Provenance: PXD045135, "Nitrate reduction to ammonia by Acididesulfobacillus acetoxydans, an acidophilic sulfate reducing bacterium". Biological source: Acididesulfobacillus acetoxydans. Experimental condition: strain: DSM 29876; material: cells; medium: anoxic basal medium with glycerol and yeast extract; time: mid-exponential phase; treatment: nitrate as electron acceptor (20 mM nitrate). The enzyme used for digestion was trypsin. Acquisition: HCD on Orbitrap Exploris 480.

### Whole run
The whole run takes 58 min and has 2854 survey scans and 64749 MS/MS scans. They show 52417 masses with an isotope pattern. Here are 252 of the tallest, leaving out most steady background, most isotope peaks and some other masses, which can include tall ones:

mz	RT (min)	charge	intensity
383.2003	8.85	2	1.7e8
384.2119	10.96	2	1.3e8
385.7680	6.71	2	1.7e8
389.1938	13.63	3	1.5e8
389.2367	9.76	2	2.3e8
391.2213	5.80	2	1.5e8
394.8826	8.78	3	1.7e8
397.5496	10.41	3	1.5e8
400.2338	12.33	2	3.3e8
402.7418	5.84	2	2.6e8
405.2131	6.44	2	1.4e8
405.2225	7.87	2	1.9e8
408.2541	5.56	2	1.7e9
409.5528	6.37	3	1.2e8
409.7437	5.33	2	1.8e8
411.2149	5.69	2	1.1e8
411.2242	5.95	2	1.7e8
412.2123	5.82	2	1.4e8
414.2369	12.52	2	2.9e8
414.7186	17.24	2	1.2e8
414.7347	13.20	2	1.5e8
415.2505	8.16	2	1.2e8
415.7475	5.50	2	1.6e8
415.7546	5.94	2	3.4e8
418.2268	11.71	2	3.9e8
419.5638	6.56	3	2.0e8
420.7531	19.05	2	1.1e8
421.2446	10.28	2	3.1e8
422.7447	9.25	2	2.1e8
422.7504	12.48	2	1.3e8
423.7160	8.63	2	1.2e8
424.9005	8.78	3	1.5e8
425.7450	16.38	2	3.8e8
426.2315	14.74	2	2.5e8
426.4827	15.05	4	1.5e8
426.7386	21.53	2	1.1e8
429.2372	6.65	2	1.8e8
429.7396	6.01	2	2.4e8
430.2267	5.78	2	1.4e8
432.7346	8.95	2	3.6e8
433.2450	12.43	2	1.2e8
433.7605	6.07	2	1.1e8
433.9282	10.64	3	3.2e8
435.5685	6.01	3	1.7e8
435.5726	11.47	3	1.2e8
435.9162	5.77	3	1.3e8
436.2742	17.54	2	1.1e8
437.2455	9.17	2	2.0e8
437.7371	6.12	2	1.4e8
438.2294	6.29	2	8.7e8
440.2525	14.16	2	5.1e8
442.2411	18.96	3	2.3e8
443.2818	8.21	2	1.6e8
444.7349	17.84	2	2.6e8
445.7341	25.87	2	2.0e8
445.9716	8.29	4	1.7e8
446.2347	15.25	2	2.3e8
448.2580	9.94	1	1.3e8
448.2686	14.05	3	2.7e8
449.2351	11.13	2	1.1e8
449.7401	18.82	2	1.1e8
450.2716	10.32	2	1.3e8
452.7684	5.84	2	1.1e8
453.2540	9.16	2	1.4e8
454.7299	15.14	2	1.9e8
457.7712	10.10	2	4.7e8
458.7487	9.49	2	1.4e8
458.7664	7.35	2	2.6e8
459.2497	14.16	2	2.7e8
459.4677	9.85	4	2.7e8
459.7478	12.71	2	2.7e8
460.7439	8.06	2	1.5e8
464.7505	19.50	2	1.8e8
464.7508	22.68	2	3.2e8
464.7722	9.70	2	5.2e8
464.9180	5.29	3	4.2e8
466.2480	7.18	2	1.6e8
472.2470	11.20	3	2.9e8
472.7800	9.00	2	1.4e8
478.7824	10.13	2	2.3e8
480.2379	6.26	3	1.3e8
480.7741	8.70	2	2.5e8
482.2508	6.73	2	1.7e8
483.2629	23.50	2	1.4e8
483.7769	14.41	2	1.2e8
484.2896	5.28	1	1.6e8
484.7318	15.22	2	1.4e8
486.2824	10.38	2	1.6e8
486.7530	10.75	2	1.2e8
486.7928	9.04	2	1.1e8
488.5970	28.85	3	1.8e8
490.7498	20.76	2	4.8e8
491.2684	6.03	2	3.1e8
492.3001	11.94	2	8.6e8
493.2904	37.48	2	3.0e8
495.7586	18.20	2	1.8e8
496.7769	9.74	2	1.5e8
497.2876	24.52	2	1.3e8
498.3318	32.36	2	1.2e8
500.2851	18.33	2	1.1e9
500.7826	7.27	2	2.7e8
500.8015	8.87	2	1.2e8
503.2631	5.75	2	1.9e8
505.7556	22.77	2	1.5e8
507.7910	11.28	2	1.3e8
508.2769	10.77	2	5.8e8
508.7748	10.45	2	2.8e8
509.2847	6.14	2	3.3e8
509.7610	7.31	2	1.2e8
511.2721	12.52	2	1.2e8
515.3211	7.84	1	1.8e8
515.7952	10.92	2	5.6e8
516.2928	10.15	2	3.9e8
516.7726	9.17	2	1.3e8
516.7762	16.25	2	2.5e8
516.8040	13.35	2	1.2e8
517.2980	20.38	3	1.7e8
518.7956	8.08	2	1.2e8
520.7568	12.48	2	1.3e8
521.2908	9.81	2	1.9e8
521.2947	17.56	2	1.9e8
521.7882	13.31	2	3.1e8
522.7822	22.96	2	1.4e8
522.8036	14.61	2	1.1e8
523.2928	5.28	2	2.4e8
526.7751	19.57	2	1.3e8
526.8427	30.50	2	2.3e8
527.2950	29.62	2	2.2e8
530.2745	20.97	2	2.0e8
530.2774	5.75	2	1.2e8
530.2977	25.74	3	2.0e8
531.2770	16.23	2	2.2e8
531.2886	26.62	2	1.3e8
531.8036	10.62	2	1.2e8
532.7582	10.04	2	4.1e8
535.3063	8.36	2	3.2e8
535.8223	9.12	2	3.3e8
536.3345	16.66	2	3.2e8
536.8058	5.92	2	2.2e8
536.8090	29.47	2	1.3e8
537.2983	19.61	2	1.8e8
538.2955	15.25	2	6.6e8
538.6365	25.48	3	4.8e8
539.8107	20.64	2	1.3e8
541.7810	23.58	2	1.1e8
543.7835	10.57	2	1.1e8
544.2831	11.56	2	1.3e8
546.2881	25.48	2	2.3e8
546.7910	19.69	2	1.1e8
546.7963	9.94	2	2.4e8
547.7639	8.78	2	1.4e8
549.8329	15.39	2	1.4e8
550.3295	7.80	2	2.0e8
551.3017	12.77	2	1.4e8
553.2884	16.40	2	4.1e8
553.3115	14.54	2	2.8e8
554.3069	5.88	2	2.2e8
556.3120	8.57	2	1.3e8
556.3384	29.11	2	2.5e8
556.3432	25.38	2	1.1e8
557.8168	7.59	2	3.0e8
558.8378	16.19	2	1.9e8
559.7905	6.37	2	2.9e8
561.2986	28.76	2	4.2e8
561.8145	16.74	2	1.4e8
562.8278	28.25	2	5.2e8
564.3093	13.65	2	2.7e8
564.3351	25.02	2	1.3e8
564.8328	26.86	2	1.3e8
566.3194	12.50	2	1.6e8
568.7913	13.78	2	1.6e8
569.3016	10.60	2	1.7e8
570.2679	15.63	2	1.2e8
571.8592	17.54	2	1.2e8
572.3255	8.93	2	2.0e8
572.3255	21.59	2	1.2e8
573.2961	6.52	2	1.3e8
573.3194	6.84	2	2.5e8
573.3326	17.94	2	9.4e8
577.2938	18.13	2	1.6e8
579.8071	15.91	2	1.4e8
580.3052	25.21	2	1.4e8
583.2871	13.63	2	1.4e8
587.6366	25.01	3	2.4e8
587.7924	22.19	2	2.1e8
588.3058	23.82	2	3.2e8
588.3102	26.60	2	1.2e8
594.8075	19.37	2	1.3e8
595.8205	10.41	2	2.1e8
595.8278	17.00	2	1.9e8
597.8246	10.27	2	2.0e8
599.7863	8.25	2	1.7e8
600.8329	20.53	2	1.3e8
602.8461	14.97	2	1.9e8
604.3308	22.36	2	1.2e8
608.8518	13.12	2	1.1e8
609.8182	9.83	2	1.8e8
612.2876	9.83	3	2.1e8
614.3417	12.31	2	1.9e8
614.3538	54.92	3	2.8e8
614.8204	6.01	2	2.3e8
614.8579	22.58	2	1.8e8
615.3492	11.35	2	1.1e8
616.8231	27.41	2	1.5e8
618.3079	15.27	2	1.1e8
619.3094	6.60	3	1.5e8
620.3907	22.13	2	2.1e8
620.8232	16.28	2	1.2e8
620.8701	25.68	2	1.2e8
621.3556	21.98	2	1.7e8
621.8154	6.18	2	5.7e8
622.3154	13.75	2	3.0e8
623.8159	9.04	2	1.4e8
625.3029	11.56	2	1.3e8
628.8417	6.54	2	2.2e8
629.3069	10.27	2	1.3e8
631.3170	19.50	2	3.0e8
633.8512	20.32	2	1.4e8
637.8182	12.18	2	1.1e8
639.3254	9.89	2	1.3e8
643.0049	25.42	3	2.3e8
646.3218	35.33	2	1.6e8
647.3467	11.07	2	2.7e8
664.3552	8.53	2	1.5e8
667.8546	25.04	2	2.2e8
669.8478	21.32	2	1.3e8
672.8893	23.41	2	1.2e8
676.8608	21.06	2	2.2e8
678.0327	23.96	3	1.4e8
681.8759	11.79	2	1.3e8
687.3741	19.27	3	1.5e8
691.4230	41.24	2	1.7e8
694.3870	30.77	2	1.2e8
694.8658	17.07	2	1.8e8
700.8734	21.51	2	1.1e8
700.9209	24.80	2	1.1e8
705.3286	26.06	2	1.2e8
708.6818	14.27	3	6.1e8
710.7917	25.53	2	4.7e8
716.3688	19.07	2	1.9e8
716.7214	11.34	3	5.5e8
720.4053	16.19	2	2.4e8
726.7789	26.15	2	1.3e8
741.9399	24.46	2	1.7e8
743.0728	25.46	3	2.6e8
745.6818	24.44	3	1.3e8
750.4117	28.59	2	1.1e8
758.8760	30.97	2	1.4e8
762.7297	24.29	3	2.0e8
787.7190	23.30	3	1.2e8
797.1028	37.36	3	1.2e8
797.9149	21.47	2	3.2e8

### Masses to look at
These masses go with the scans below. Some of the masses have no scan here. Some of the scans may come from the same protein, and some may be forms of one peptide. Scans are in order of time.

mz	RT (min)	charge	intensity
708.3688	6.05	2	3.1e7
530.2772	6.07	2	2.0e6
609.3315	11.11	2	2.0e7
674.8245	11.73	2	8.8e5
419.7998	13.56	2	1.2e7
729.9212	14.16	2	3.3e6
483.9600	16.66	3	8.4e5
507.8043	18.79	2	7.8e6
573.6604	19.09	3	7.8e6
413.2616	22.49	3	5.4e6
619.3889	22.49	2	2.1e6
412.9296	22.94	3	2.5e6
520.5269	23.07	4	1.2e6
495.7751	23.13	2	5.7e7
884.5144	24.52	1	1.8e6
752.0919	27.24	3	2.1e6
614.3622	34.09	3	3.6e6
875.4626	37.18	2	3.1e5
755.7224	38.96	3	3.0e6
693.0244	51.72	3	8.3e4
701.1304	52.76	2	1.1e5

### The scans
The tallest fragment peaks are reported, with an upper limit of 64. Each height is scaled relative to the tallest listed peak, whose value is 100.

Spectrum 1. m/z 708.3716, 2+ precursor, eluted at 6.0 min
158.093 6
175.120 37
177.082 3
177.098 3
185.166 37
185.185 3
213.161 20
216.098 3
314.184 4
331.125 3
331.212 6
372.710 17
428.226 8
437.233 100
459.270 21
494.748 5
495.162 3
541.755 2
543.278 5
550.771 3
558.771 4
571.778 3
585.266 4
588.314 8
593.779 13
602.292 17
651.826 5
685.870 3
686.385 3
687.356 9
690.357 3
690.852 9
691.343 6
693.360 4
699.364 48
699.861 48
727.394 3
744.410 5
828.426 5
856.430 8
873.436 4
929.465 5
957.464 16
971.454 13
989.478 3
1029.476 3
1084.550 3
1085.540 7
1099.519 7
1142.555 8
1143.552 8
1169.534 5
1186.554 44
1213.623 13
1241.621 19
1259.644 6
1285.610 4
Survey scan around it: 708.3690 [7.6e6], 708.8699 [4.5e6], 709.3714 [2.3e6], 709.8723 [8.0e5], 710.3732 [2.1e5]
Best hit: LVSQDEREQGVR
Confidence: very strong
Other possibilities: nothing close
From: 3-dehydroquinate synthase (aroB, A0A8S0W3E5)
Ion assignments:
mz,ion
158.093,y1-NH3
175.120,y1
185.166,a2
213.161,b2
216.098,int. SQ
314.184,y3-NH3
331.125,int. SQD
331.212,y3
372.710,y6^2+
428.226,y7-H2O^2+
437.233,y7^2+
459.270,y4
494.748,y8^2+
543.278,b5
558.771,y9^2+
571.778,b10^2+
588.314,y5
593.779,y10-NH3^2+
602.292,y10^2+
651.826,y11^2+
699.364,precursor-H2O^2+
699.861,precursor-NH3^2+
727.394,y6-NH3
744.410,y6
828.426,b7
856.430,y7-NH3
957.464,b8
971.454,y8-NH3
1085.540,b9
1099.519,y9-NH3
1142.555,b10
1143.552,b10 iso1
1186.554,y10-NH3
1213.623,a11
1241.621,b11
1285.610,y11-NH3

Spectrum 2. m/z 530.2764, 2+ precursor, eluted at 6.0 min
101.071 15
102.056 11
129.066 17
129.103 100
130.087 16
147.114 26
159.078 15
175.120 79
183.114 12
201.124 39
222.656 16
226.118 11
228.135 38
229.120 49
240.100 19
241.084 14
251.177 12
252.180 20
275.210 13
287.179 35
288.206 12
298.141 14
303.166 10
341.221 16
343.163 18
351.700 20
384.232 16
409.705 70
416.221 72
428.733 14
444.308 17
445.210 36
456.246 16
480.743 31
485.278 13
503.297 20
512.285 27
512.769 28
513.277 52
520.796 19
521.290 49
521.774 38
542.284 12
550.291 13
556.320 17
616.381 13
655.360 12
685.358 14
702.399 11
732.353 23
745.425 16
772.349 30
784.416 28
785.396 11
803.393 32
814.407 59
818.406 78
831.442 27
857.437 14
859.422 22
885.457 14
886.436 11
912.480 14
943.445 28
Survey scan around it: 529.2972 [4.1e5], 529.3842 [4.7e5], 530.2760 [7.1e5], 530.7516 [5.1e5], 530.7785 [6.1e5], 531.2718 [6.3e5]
Best hit: VEEEERIR
Confidence: very strong
Other possibilities: nothing close
From: Stage 0 sporulation protein A homolog (DEACI_1295, A0A8S0WF36)
Ion assignments:
mz,ion
102.056,imm E
175.120,y1
201.124,a2
229.120,b2
287.179,y4^2+
288.206,y2
351.700,y5^2+
416.221,y6^2+
444.308,y3
480.743,y7^2+
521.774,precursor-NH3^2+
556.320,y4-NH3
685.358,y5-NH3
702.399,y5
772.349,b6
814.407,y6-NH3
831.442,y6
943.445,y7-NH3

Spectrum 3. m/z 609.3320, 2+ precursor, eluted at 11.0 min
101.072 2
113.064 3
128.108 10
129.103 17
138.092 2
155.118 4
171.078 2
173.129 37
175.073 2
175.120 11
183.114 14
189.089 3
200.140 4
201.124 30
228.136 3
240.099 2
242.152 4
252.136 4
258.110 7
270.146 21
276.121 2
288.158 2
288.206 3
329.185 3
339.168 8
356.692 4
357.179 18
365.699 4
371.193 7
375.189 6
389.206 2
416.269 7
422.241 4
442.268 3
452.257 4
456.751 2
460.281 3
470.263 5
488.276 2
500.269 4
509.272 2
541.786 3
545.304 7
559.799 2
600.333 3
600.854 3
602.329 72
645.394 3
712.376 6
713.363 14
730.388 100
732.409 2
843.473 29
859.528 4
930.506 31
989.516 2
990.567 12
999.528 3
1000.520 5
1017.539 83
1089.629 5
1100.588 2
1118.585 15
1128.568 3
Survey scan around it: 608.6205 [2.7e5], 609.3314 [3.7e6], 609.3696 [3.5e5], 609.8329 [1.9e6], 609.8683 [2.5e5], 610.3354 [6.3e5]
Best hit: VTSSIQGEQIR
Confidence: very strong
Other possibilities: nothing close
From: Nucleotide-binding protein DEACI_0378 (DEACI_0378, A0A8S0VY17)
Ion assignments:
mz,ion
101.072,imm Q
171.078,int. TS-H2O
173.129,a2
175.073,int. SS
175.120,y1
183.114,b2-H2O
189.089,int. TS
201.124,b2
240.099,int. EQ-H2O
242.152,int. IQ
258.110,int. EQ
270.146,b3-H2O
276.121,int. TSS
288.158,b3
288.206,y2
329.185,int. SIQ
356.692,y6-H2O^2+
357.179,b4-H2O
365.699,y6^2+
371.193,int. EQI
375.189,b4
389.206,int. TSSI
416.269,y3
422.241,y7^2+
456.751,y8-H2O^2+
460.281,a5
470.263,b5-H2O
488.276,b5
500.269,y9-H2O^2+
509.272,y9^2+
545.304,y4
559.799,y10^2+
600.333,precursor-H2O^2+
602.329,y5
712.376,y6-H2O
713.363,y6-NH3
730.388,y6
843.473,y7
930.506,y8
999.528,y9-H2O
1000.520,y9-NH3
1017.539,y9
1118.585,y10

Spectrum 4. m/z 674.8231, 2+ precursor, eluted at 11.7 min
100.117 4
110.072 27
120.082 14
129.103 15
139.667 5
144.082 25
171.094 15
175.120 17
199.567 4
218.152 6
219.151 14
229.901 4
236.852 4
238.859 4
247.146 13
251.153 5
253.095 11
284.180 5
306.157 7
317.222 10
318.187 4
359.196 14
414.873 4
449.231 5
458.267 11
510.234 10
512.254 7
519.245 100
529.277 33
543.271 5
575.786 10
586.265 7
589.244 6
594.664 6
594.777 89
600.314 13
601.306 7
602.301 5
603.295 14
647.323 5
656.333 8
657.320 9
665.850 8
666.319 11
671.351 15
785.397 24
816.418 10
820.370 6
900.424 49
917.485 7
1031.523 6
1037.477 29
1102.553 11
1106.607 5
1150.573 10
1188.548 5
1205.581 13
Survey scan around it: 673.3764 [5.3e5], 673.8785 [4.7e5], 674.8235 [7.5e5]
Best hit: no peptide assigned

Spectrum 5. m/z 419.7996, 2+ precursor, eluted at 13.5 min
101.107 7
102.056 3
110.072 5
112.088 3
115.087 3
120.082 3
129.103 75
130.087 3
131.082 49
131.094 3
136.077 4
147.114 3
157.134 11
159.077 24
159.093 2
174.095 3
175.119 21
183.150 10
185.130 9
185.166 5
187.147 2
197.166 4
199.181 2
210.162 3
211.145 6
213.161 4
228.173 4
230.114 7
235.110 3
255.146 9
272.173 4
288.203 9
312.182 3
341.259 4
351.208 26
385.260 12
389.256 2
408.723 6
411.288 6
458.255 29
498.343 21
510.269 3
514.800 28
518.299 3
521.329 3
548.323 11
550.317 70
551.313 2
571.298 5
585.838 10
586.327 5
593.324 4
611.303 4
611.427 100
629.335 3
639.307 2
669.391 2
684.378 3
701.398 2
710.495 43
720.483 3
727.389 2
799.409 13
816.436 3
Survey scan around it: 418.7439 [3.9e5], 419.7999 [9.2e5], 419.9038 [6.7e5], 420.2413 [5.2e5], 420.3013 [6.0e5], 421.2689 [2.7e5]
Best hit: KVLILPR
Confidence: moderate
Other possibilities: KVILLPR (very weak)
From: 3-dehydroquinate synthase (aroB, A0A8S0W3E5)
Ion assignments (best match):
mz,ion
101.107,a1
112.088,imm R-NH3
175.119,y1
210.162,b2-H2O
211.145,b2-NH3
228.173,b2
255.146,y2-NH3
272.173,y2
341.259,b3
385.260,y3
411.288,precursor-NH3^2+
498.343,y4
611.427,y5
710.495,y6

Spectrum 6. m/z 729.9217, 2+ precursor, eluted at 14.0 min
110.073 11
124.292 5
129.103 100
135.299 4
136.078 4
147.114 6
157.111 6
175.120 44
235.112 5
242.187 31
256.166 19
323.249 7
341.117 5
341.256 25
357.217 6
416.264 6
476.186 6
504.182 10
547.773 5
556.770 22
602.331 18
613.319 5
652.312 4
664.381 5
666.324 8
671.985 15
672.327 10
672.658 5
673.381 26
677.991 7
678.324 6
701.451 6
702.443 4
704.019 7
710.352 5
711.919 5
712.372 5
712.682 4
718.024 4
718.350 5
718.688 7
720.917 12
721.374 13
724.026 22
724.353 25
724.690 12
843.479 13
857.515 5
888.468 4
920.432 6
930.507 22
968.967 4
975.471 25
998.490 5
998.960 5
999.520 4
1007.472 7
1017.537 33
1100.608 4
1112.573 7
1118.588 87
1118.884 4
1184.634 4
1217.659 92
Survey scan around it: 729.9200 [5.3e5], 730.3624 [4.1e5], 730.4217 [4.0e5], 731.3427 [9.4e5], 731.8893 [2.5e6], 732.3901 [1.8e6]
Relative to scan 3, the neutral mass is about 241.18 Da heavier. Shared peaks include scan 3's y1, y3, y5, y7, y8, y9 and y10.
Best hit: IKVTSSIQGEQIR
Confidence: very strong
Other possibilities: nothing close
From: Nucleotide-binding protein DEACI_0378 (DEACI_0378, A0A8S0VY17)
Ion assignments:
mz,ion
157.111,y1-H2O
175.120,y1
242.187,b2
323.249,b3-H2O
341.256,b3
416.264,y3
602.331,y5
664.381,y12-H2O^2+
673.381,y12^2+
712.372,y6-H2O
720.917,precursor-H2O^2+
843.479,y7
857.515,b8
930.507,y8
999.520,y9-H2O
1017.537,y9
1118.588,y10
1217.659,y11

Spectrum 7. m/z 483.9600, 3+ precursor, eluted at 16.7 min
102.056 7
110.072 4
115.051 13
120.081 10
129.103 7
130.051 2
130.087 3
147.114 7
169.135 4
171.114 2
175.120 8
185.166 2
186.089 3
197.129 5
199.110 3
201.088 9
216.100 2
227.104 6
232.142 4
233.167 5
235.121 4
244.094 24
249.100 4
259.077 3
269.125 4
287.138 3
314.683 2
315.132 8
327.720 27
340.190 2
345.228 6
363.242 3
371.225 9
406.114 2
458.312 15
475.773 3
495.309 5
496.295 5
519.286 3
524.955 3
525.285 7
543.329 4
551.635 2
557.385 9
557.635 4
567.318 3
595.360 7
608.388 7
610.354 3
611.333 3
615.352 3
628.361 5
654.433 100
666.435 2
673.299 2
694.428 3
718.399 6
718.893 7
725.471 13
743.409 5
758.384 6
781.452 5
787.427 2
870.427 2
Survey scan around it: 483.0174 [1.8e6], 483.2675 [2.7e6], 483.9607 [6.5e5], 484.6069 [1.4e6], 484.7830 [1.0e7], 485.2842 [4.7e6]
Best hit: GRPAIIVGAGPSLNK
Confidence: strong
Other possibilities: nothing close
From: 6-hydroxymethylpterin diphosphokinase MptE-like (DEACI_2056, A0A8S0WI92)
Ion assignments:
mz,ion
129.103,y1-H2O
130.087,y1-NH3
147.114,y1
345.228,b7-H2O^2+
495.309,b5
595.360,b13^2+
608.388,b6
610.354,y13-NH3^2+
615.352,y6
743.409,y8
Probably co-isolated: GGEAPVILGR/2 at m/z 484.78, with b2 115.051, y1 175.120, y2 232.142, b3 244.094, b4 315.132, y4 458.312, y5 557.385, y6 654.433, y7 725.471

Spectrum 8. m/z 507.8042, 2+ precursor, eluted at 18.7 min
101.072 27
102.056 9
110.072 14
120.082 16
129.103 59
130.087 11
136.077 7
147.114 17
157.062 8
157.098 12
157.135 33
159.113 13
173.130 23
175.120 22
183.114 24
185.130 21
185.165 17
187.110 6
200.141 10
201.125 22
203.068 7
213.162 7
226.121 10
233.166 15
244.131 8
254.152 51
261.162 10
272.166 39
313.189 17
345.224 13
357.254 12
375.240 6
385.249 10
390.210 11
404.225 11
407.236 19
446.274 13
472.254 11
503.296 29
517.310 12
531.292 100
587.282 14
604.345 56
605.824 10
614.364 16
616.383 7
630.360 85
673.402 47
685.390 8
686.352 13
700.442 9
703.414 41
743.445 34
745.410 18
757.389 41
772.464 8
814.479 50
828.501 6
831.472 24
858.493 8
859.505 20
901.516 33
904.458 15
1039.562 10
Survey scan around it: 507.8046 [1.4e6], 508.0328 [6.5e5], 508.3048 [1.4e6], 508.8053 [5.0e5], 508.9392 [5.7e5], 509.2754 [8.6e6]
Best hit: LSALVGEAVR
Confidence: very strong
Other possibilities: nothing close
From: 3-dehydroquinate synthase (aroB, A0A8S0W3E5)
Ion assignments:
mz,ion
102.056,imm E
173.130,a2
175.120,y1
183.114,b2-H2O
201.125,b2
254.152,b3-H2O
345.224,y3
357.254,a4
385.249,b4
531.292,y5
630.360,y6
743.445,y7
814.479,y8
901.516,y9

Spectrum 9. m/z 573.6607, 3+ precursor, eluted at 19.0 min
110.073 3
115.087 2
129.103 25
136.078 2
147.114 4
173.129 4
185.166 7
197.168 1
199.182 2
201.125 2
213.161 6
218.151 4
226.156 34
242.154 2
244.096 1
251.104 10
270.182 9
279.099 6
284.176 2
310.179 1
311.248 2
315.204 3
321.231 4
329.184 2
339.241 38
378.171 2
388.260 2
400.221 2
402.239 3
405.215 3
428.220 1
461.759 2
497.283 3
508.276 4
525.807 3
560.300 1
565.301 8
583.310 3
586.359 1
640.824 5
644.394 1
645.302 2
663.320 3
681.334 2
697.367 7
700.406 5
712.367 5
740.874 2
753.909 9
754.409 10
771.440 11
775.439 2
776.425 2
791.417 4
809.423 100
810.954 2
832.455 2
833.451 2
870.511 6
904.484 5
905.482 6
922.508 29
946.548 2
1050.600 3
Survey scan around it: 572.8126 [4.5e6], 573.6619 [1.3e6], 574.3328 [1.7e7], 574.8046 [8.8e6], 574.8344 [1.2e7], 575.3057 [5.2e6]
Best hit: VLIIDGDLRNPTQHK
Confidence: strong
Other possibilities: nothing close
From: non-specific protein-tyrosine kinase (DEACI_2068, A0A8S0X7B2)
Ion assignments:
mz,ion
110.073,imm H
129.103,y1-H2O
147.114,y1
185.166,a2
213.161,b2
284.176,y2
497.283,y8^2+
583.310,y10^2+
640.824,y11^2+
697.367,y12^2+
753.909,y13^2+
754.409,y13^2+ iso1
Probably co-isolated: PKIPFGPTYK/2 at m/z 574.33, with b2 226.156, y2 310.179, b3 339.241, y4 508.276, y5 565.301, y6 712.367, y7 809.423, y8 922.508, y9 1050.600

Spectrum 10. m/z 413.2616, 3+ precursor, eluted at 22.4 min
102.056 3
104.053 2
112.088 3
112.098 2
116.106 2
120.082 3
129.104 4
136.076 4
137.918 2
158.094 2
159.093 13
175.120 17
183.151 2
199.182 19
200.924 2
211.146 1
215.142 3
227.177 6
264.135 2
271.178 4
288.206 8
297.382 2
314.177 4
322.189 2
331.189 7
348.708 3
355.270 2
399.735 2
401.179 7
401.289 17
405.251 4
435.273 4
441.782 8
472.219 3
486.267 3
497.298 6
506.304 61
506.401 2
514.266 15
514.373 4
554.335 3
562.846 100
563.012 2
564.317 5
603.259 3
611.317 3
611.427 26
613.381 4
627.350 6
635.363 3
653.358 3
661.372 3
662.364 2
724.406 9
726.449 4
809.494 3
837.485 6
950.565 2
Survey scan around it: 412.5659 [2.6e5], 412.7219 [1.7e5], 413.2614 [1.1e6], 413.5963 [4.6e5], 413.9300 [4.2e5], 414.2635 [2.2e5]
Best hit: ILERDPLILR
Confidence: very strong
Other possibilities: nothing close
From: 3-dehydroquinate synthase (aroB, A0A8S0W3E5)
Ion assignments:
mz,ion
102.056,imm E
112.088,imm R-NH3
158.094,y1-NH3
175.120,y1
183.151,int. PL-CO
199.182,a2
211.146,int. PL
227.177,b2
271.178,y2-NH3
288.206,y2
314.177,b5^2+
401.179,int. ERD
401.289,y3
441.782,y7^2+
497.298,y8-H2O^2+
506.304,y8^2+
514.266,int. LERD
514.373,y4
554.335,y9-NH3^2+
562.846,y9^2+
611.427,y5
627.350,b5
724.406,b6
726.449,y6
809.494,a7
837.485,b7
950.565,b8

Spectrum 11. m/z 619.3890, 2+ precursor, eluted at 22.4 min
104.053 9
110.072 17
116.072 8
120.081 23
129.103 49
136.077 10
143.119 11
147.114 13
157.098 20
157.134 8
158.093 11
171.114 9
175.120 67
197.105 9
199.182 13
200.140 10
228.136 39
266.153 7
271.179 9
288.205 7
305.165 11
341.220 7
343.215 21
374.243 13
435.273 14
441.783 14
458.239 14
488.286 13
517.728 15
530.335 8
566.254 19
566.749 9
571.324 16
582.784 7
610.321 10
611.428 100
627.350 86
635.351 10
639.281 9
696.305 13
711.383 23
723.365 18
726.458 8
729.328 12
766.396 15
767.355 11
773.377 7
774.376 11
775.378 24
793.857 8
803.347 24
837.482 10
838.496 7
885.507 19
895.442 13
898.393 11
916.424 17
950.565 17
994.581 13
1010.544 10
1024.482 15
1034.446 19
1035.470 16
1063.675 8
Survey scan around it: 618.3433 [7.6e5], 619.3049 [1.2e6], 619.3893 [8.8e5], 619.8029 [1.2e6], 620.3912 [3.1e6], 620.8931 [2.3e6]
The same neutral mass as scan 10, in a different charge state and at about the same time. Recurring here: that scan's b5, b7, b8, y1, y2, y5, y6 and y7^2+.
Best hit: ILERDPLILR
Confidence: very strong
Other possibilities: nothing close
From: 3-dehydroquinate synthase (aroB, A0A8S0W3E5)
Ion assignments:
mz,ion
158.093,y1-NH3
175.120,y1
199.182,a2
271.179,y2-NH3
288.205,y2
441.783,y7^2+
610.321,b5-NH3
611.428,y5
627.350,b5
726.458,y6
837.482,b7
950.565,b8
994.581,y8-NH3

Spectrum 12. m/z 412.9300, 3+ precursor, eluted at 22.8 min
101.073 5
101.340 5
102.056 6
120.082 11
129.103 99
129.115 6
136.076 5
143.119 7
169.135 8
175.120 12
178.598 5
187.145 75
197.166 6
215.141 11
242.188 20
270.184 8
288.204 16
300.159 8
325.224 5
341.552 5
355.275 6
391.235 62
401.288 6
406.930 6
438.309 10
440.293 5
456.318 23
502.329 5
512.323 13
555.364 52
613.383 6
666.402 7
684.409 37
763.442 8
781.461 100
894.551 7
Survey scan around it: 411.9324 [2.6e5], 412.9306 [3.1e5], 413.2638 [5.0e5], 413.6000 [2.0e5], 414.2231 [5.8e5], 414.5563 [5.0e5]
Best hit: TLKIPEAT[Dehydrated]IIR
Confidence: moderate
Other possibilities: nothing close
From: Redox-sensing transcriptional repressor Rex (rex, A0A8S0WKK6), if the peptide is right
Ion assignments:
mz,ion
102.056,imm E
129.115,imm R
175.120,y1
187.145,a2
215.141,b2
242.188,int. LK
288.204,y2
325.224,b3-H2O
341.552,y9^3+
355.275,int. LKI
391.235,y7^2+
401.288,y3
406.930,precursor-H2O^3+
438.309,b4-H2O
456.318,b4
555.364,y5
666.402,y6-H2O
684.409,y6
763.442,y7-H2O
781.461,y7
894.551,y8

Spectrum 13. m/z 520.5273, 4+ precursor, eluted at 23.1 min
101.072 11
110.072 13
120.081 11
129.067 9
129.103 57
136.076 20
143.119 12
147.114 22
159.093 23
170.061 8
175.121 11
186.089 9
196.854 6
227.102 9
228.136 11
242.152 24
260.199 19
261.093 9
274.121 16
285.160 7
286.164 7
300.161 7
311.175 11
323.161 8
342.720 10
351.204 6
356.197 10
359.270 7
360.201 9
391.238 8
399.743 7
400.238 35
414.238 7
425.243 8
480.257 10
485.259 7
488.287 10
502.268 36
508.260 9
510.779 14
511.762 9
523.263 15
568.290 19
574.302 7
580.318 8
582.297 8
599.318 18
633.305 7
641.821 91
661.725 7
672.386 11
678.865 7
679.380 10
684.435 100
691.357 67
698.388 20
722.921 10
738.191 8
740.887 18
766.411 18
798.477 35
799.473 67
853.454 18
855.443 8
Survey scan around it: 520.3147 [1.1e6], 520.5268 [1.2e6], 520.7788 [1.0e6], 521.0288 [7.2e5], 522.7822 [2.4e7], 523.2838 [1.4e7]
Best hit: DKGIGQVVFDRGGNIYQGR
Confidence: very strong
Other possibilities: nothing close
From: Large ribosomal subunit protein uL18 (rplR, A0A8S0XVA5)
Ion assignments:
mz,ion
101.072,imm Q
120.081,imm F
136.076,imm Y
175.121,y1
227.102,b2-NH3
228.136,int. GIG
285.160,int. GQV
300.161,b6^2+
360.201,y3
414.238,b4
502.268,y9-NH3^2+
510.779,y9^2+
523.263,y4
568.290,y10^2+
582.297,b6-NH3
599.318,b6
633.305,y11-NH3^2+
641.821,y11^2+
691.357,y12^2+
698.388,b7
740.887,y13^2+
Probably co-isolated: AGLNPEVVLK/2 at m/z 520.31, with b2 129.067, y1 147.114, b3 242.152, y2 260.199, b4 356.197, y3 359.270, y6 684.435, y7 798.477

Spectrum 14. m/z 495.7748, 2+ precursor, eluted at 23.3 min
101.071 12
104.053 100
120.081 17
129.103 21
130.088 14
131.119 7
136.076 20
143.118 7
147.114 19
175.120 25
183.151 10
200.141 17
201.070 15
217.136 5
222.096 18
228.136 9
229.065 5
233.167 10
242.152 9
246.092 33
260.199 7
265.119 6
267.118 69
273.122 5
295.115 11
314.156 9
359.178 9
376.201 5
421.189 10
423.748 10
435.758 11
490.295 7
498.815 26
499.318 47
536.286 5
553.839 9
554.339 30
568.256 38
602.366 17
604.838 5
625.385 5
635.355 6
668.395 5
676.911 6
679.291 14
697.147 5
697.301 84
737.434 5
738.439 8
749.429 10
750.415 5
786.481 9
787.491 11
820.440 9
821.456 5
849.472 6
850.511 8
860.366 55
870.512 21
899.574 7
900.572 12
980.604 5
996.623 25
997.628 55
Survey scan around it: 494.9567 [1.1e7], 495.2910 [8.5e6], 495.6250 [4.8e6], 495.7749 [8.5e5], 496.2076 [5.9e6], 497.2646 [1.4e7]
Best hit: GIGQVVFDR
Confidence: strong
Other possibilities: nothing close
From: Large ribosomal subunit protein uL18 (rplR, A0A8S0XVA5)
Ion assignments:
mz,ion
101.071,imm Q
120.081,imm F
143.118,a2
175.120,y1
200.141,a3
228.136,b3
273.122,y2-NH3
536.286,y4
554.339,b6
635.355,y5
820.440,y7
Probably co-isolated: MYEFMDR/2 at m/z 496.21, with b2 295.115, y3 421.189, y4 568.256, y5 697.301, y6 860.366

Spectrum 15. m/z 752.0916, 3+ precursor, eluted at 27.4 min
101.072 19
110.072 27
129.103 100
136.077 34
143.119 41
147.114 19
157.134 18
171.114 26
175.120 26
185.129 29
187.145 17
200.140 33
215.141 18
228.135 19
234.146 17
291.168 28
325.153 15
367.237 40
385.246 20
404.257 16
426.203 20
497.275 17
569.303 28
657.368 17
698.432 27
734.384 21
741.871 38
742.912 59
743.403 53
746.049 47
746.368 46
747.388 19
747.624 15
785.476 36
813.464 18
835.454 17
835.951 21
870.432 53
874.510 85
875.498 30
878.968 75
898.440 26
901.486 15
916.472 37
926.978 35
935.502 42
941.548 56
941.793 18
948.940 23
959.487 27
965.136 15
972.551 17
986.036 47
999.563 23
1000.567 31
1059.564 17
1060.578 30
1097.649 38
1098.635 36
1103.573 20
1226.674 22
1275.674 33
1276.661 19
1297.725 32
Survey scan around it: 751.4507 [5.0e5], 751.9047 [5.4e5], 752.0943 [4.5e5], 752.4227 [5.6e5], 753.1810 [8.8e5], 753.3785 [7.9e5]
Best hit: GIITISSGDIAEGVGVSPAQVRK
Confidence: very strong
Other possibilities: nothing close
From: Redox-sensing transcriptional repressor Rex (rex, A0A8S0WKK6)
Ion assignments:
mz,ion
101.072,imm Q
129.103,y1-H2O
143.119,a2
147.114,y1
171.114,b2
367.237,b4-H2O
385.246,b4
698.432,y6
785.476,y7
835.454,y17^2+
835.951,y17^2+ iso1
878.968,y18^2+
935.502,y19^2+
941.548,y9
986.036,y20^2+
1097.649,y11
1226.674,y12
1297.725,y13

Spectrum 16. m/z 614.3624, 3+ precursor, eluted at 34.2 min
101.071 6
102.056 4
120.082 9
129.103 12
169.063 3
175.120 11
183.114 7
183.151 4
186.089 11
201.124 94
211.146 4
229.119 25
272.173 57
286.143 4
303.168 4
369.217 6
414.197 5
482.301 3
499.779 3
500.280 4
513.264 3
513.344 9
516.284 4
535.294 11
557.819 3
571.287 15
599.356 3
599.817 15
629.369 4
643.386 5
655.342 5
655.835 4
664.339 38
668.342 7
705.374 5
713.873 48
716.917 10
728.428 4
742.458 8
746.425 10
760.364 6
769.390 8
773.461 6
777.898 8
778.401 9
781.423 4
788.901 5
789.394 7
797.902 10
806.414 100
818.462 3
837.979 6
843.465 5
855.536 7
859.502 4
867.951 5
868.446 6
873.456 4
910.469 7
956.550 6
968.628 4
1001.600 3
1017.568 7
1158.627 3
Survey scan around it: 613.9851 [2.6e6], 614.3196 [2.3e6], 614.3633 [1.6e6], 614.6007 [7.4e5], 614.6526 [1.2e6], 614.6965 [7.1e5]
Best hit: FGNIEQALIITQPVVAK
Confidence: strong
Other possibilities: nothing close
From: 3-dehydroquinate synthase (aroB, A0A8S0W3E5)
Ion assignments:
mz,ion
101.071,imm Q
102.056,imm E
120.082,imm F
129.103,y1-H2O
201.124,y2-NH3
513.344,y5
742.458,y7
760.364,b7
855.536,y8
873.456,b8
968.628,y9
Probably co-isolated: IREGDPLEIFVDREGEVILKK/4 at m/z 614.60, with b5 571.287, b6 668.342, b7 781.423, b8 910.469

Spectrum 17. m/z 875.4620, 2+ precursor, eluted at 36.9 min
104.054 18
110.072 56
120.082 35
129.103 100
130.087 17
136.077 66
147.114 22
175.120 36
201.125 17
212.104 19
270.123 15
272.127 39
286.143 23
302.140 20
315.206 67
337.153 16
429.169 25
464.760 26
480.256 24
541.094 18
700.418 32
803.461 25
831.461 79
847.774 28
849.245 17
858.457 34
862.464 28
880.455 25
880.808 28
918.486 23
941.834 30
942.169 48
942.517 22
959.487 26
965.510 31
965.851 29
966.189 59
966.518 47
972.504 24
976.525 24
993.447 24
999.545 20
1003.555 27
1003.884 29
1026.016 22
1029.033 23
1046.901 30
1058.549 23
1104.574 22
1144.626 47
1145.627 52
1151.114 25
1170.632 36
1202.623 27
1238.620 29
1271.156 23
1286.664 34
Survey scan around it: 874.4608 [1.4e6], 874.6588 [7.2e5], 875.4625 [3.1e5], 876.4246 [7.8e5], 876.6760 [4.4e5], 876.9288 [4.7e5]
Best hit: no confident match

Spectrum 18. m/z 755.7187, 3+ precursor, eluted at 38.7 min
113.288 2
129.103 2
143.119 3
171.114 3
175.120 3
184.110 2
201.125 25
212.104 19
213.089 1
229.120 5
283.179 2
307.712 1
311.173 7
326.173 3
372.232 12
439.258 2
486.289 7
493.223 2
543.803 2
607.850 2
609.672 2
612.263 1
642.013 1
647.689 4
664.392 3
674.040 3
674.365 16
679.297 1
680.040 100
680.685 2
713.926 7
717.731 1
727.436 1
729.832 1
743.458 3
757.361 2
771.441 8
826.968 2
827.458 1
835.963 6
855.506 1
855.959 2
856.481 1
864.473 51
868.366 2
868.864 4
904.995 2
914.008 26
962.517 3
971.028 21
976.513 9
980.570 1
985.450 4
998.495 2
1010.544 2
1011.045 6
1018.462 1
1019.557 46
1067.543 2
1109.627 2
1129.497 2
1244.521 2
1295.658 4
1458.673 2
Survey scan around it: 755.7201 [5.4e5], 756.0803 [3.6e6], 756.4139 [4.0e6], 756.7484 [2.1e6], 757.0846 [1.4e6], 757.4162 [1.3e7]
Best hit: GIVPDLLVTLDGSPMNAEHMR
Confidence: strong
Other possibilities: nothing close
From: 6-hydroxymethylpterin diphosphokinase MptE-like (DEACI_2056, A0A8S0WI92)
Ion assignments:
mz,ion
143.119,a2
171.114,b2
175.120,y1
493.223,y8^2+
679.297,y12^2+
729.832,y13^2+
985.450,y8
998.495,y18^2+
1129.497,y10
1244.521,y11
1458.673,y13

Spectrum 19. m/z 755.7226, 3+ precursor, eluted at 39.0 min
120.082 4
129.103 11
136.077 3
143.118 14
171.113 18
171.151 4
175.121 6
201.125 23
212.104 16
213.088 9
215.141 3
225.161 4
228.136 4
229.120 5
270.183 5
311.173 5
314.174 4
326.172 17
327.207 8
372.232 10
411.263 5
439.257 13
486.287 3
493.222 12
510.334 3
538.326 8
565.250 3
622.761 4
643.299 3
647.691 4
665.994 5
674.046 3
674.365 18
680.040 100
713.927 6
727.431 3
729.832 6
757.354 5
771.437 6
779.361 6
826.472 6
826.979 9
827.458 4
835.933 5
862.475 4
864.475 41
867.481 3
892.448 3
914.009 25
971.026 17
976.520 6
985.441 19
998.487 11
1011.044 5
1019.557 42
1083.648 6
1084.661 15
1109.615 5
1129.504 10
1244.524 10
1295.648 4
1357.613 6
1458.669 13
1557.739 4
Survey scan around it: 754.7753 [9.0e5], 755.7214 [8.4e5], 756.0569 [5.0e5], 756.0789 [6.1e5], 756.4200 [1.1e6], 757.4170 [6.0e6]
Same precursor as scan 18 and at about the same time. Shared peaks include that scan's y1, y8, y8^2+, y10, y11, y13, y13^2+ and y18^2+.
Best hit: GIVPDLLVTLDGSPMNAEHMR
Confidence: very strong
Other possibilities: nothing close
From: 6-hydroxymethylpterin diphosphokinase MptE-like (DEACI_2056, A0A8S0WI92)
Ion assignments:
mz,ion
143.118,a2
171.113,b2
175.121,y1
270.183,b3
326.172,int. PDL
439.257,int. PDLL
493.222,y8^2+
538.326,int. PDLLV
565.250,y10^2+
622.761,y11^2+
643.299,y5
665.994,y18^3+
729.832,y13^2+
757.354,y6
779.361,y14^2+
892.448,y16^2+
985.441,y8
998.487,y18^2+
1129.504,y10
1244.524,y11
1357.613,y12
1458.669,y13
1557.739,y14

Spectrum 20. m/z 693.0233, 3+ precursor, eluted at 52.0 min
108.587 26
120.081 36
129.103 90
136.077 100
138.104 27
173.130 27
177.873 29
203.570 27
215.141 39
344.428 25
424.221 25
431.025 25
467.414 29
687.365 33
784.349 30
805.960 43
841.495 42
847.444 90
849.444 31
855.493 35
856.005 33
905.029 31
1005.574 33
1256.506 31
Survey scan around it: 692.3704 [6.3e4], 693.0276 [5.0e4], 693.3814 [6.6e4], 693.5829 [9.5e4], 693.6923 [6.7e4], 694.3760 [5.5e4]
Best hit: no peptide assigned

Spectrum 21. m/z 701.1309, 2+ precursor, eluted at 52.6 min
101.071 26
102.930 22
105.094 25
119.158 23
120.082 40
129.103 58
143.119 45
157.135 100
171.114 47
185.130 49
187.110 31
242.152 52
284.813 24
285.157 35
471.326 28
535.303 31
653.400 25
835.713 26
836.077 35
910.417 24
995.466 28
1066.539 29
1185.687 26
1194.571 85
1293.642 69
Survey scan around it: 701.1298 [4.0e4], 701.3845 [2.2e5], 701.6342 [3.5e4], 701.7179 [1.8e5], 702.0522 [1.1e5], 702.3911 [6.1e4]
Best hit: no reliable match

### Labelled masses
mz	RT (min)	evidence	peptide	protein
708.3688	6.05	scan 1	LVSQDEREQGVR	aroB
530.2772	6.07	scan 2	VEEEERIR	Stage 0 sporulation protein A homolog (A0A8S0WF36)
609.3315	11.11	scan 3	VTSSIQGEQIR	Nucleotide-binding protein DEACI_0378 (A0A8S0VY17)
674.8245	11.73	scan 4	unknown	-
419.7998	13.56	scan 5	KVLILPR (I or L uncertain)	aroB
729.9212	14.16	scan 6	IKVTSSIQGEQIR	Nucleotide-binding protein DEACI_0378 (A0A8S0VY17)
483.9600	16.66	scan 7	GRPAIIVGAGPSLNK	6-hydroxymethylpterin diphosphokinase MptE-like (A0A8S0WI92)
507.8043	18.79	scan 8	LSALVGEAVR	aroB
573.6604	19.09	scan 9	VLIIDGDLRNPTQHK	non-specific protein-tyrosine kinase (A0A8S0X7B2)
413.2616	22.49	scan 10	ILERDPLILR	aroB
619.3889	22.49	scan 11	ILERDPLILR	aroB
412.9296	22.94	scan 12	TLKIPEAT[Dehydrated]IIR (uncertain)	rex, if the peptide is right
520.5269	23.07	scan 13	DKGIGQVVFDRGGNIYQGR	rplR
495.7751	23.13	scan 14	GIGQVVFDR	rplR
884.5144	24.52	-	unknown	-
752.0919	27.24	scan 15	GIITISSGDIAEGVGVSPAQVRK	rex
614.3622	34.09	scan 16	FGNIEQALIITQPVVAK	aroB
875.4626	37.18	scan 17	unknown	-
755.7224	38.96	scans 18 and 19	GIVPDLLVTLDGSPMNAEHMR	6-hydroxymethylpterin diphosphokinase MptE-like (A0A8S0WI92)
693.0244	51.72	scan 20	unknown	-
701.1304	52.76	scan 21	unknown	-

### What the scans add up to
- Scans 1, 5, 8, 10, 11 and 16: 5 peptides of 3-dehydroquinate synthase (aroB, A0A8S0W3E5). These scans cover residues 36-52, 84-93, 210-219, 232-243 and 332-338 of its 369 residues.
- Scans 3 and 6: 2 peptides of Nucleotide-binding protein DEACI_0378 (DEACI_0378, A0A8S0VY17). These scans cover residues 120-132 of its 163 residues.
- Scans 7, 18 and 19: 2 peptides of 6-hydroxymethylpterin diphosphokinase MptE-like (DEACI_2056, A0A8S0WI92). These scans cover residues 234-248 and 276-296 of its 656 residues.
- Scans 13 and 14: 2 peptides of Large ribosomal subunit protein uL18 (rplR, A0A8S0XVA5). These scans cover residues 89-107 of its 122 residues.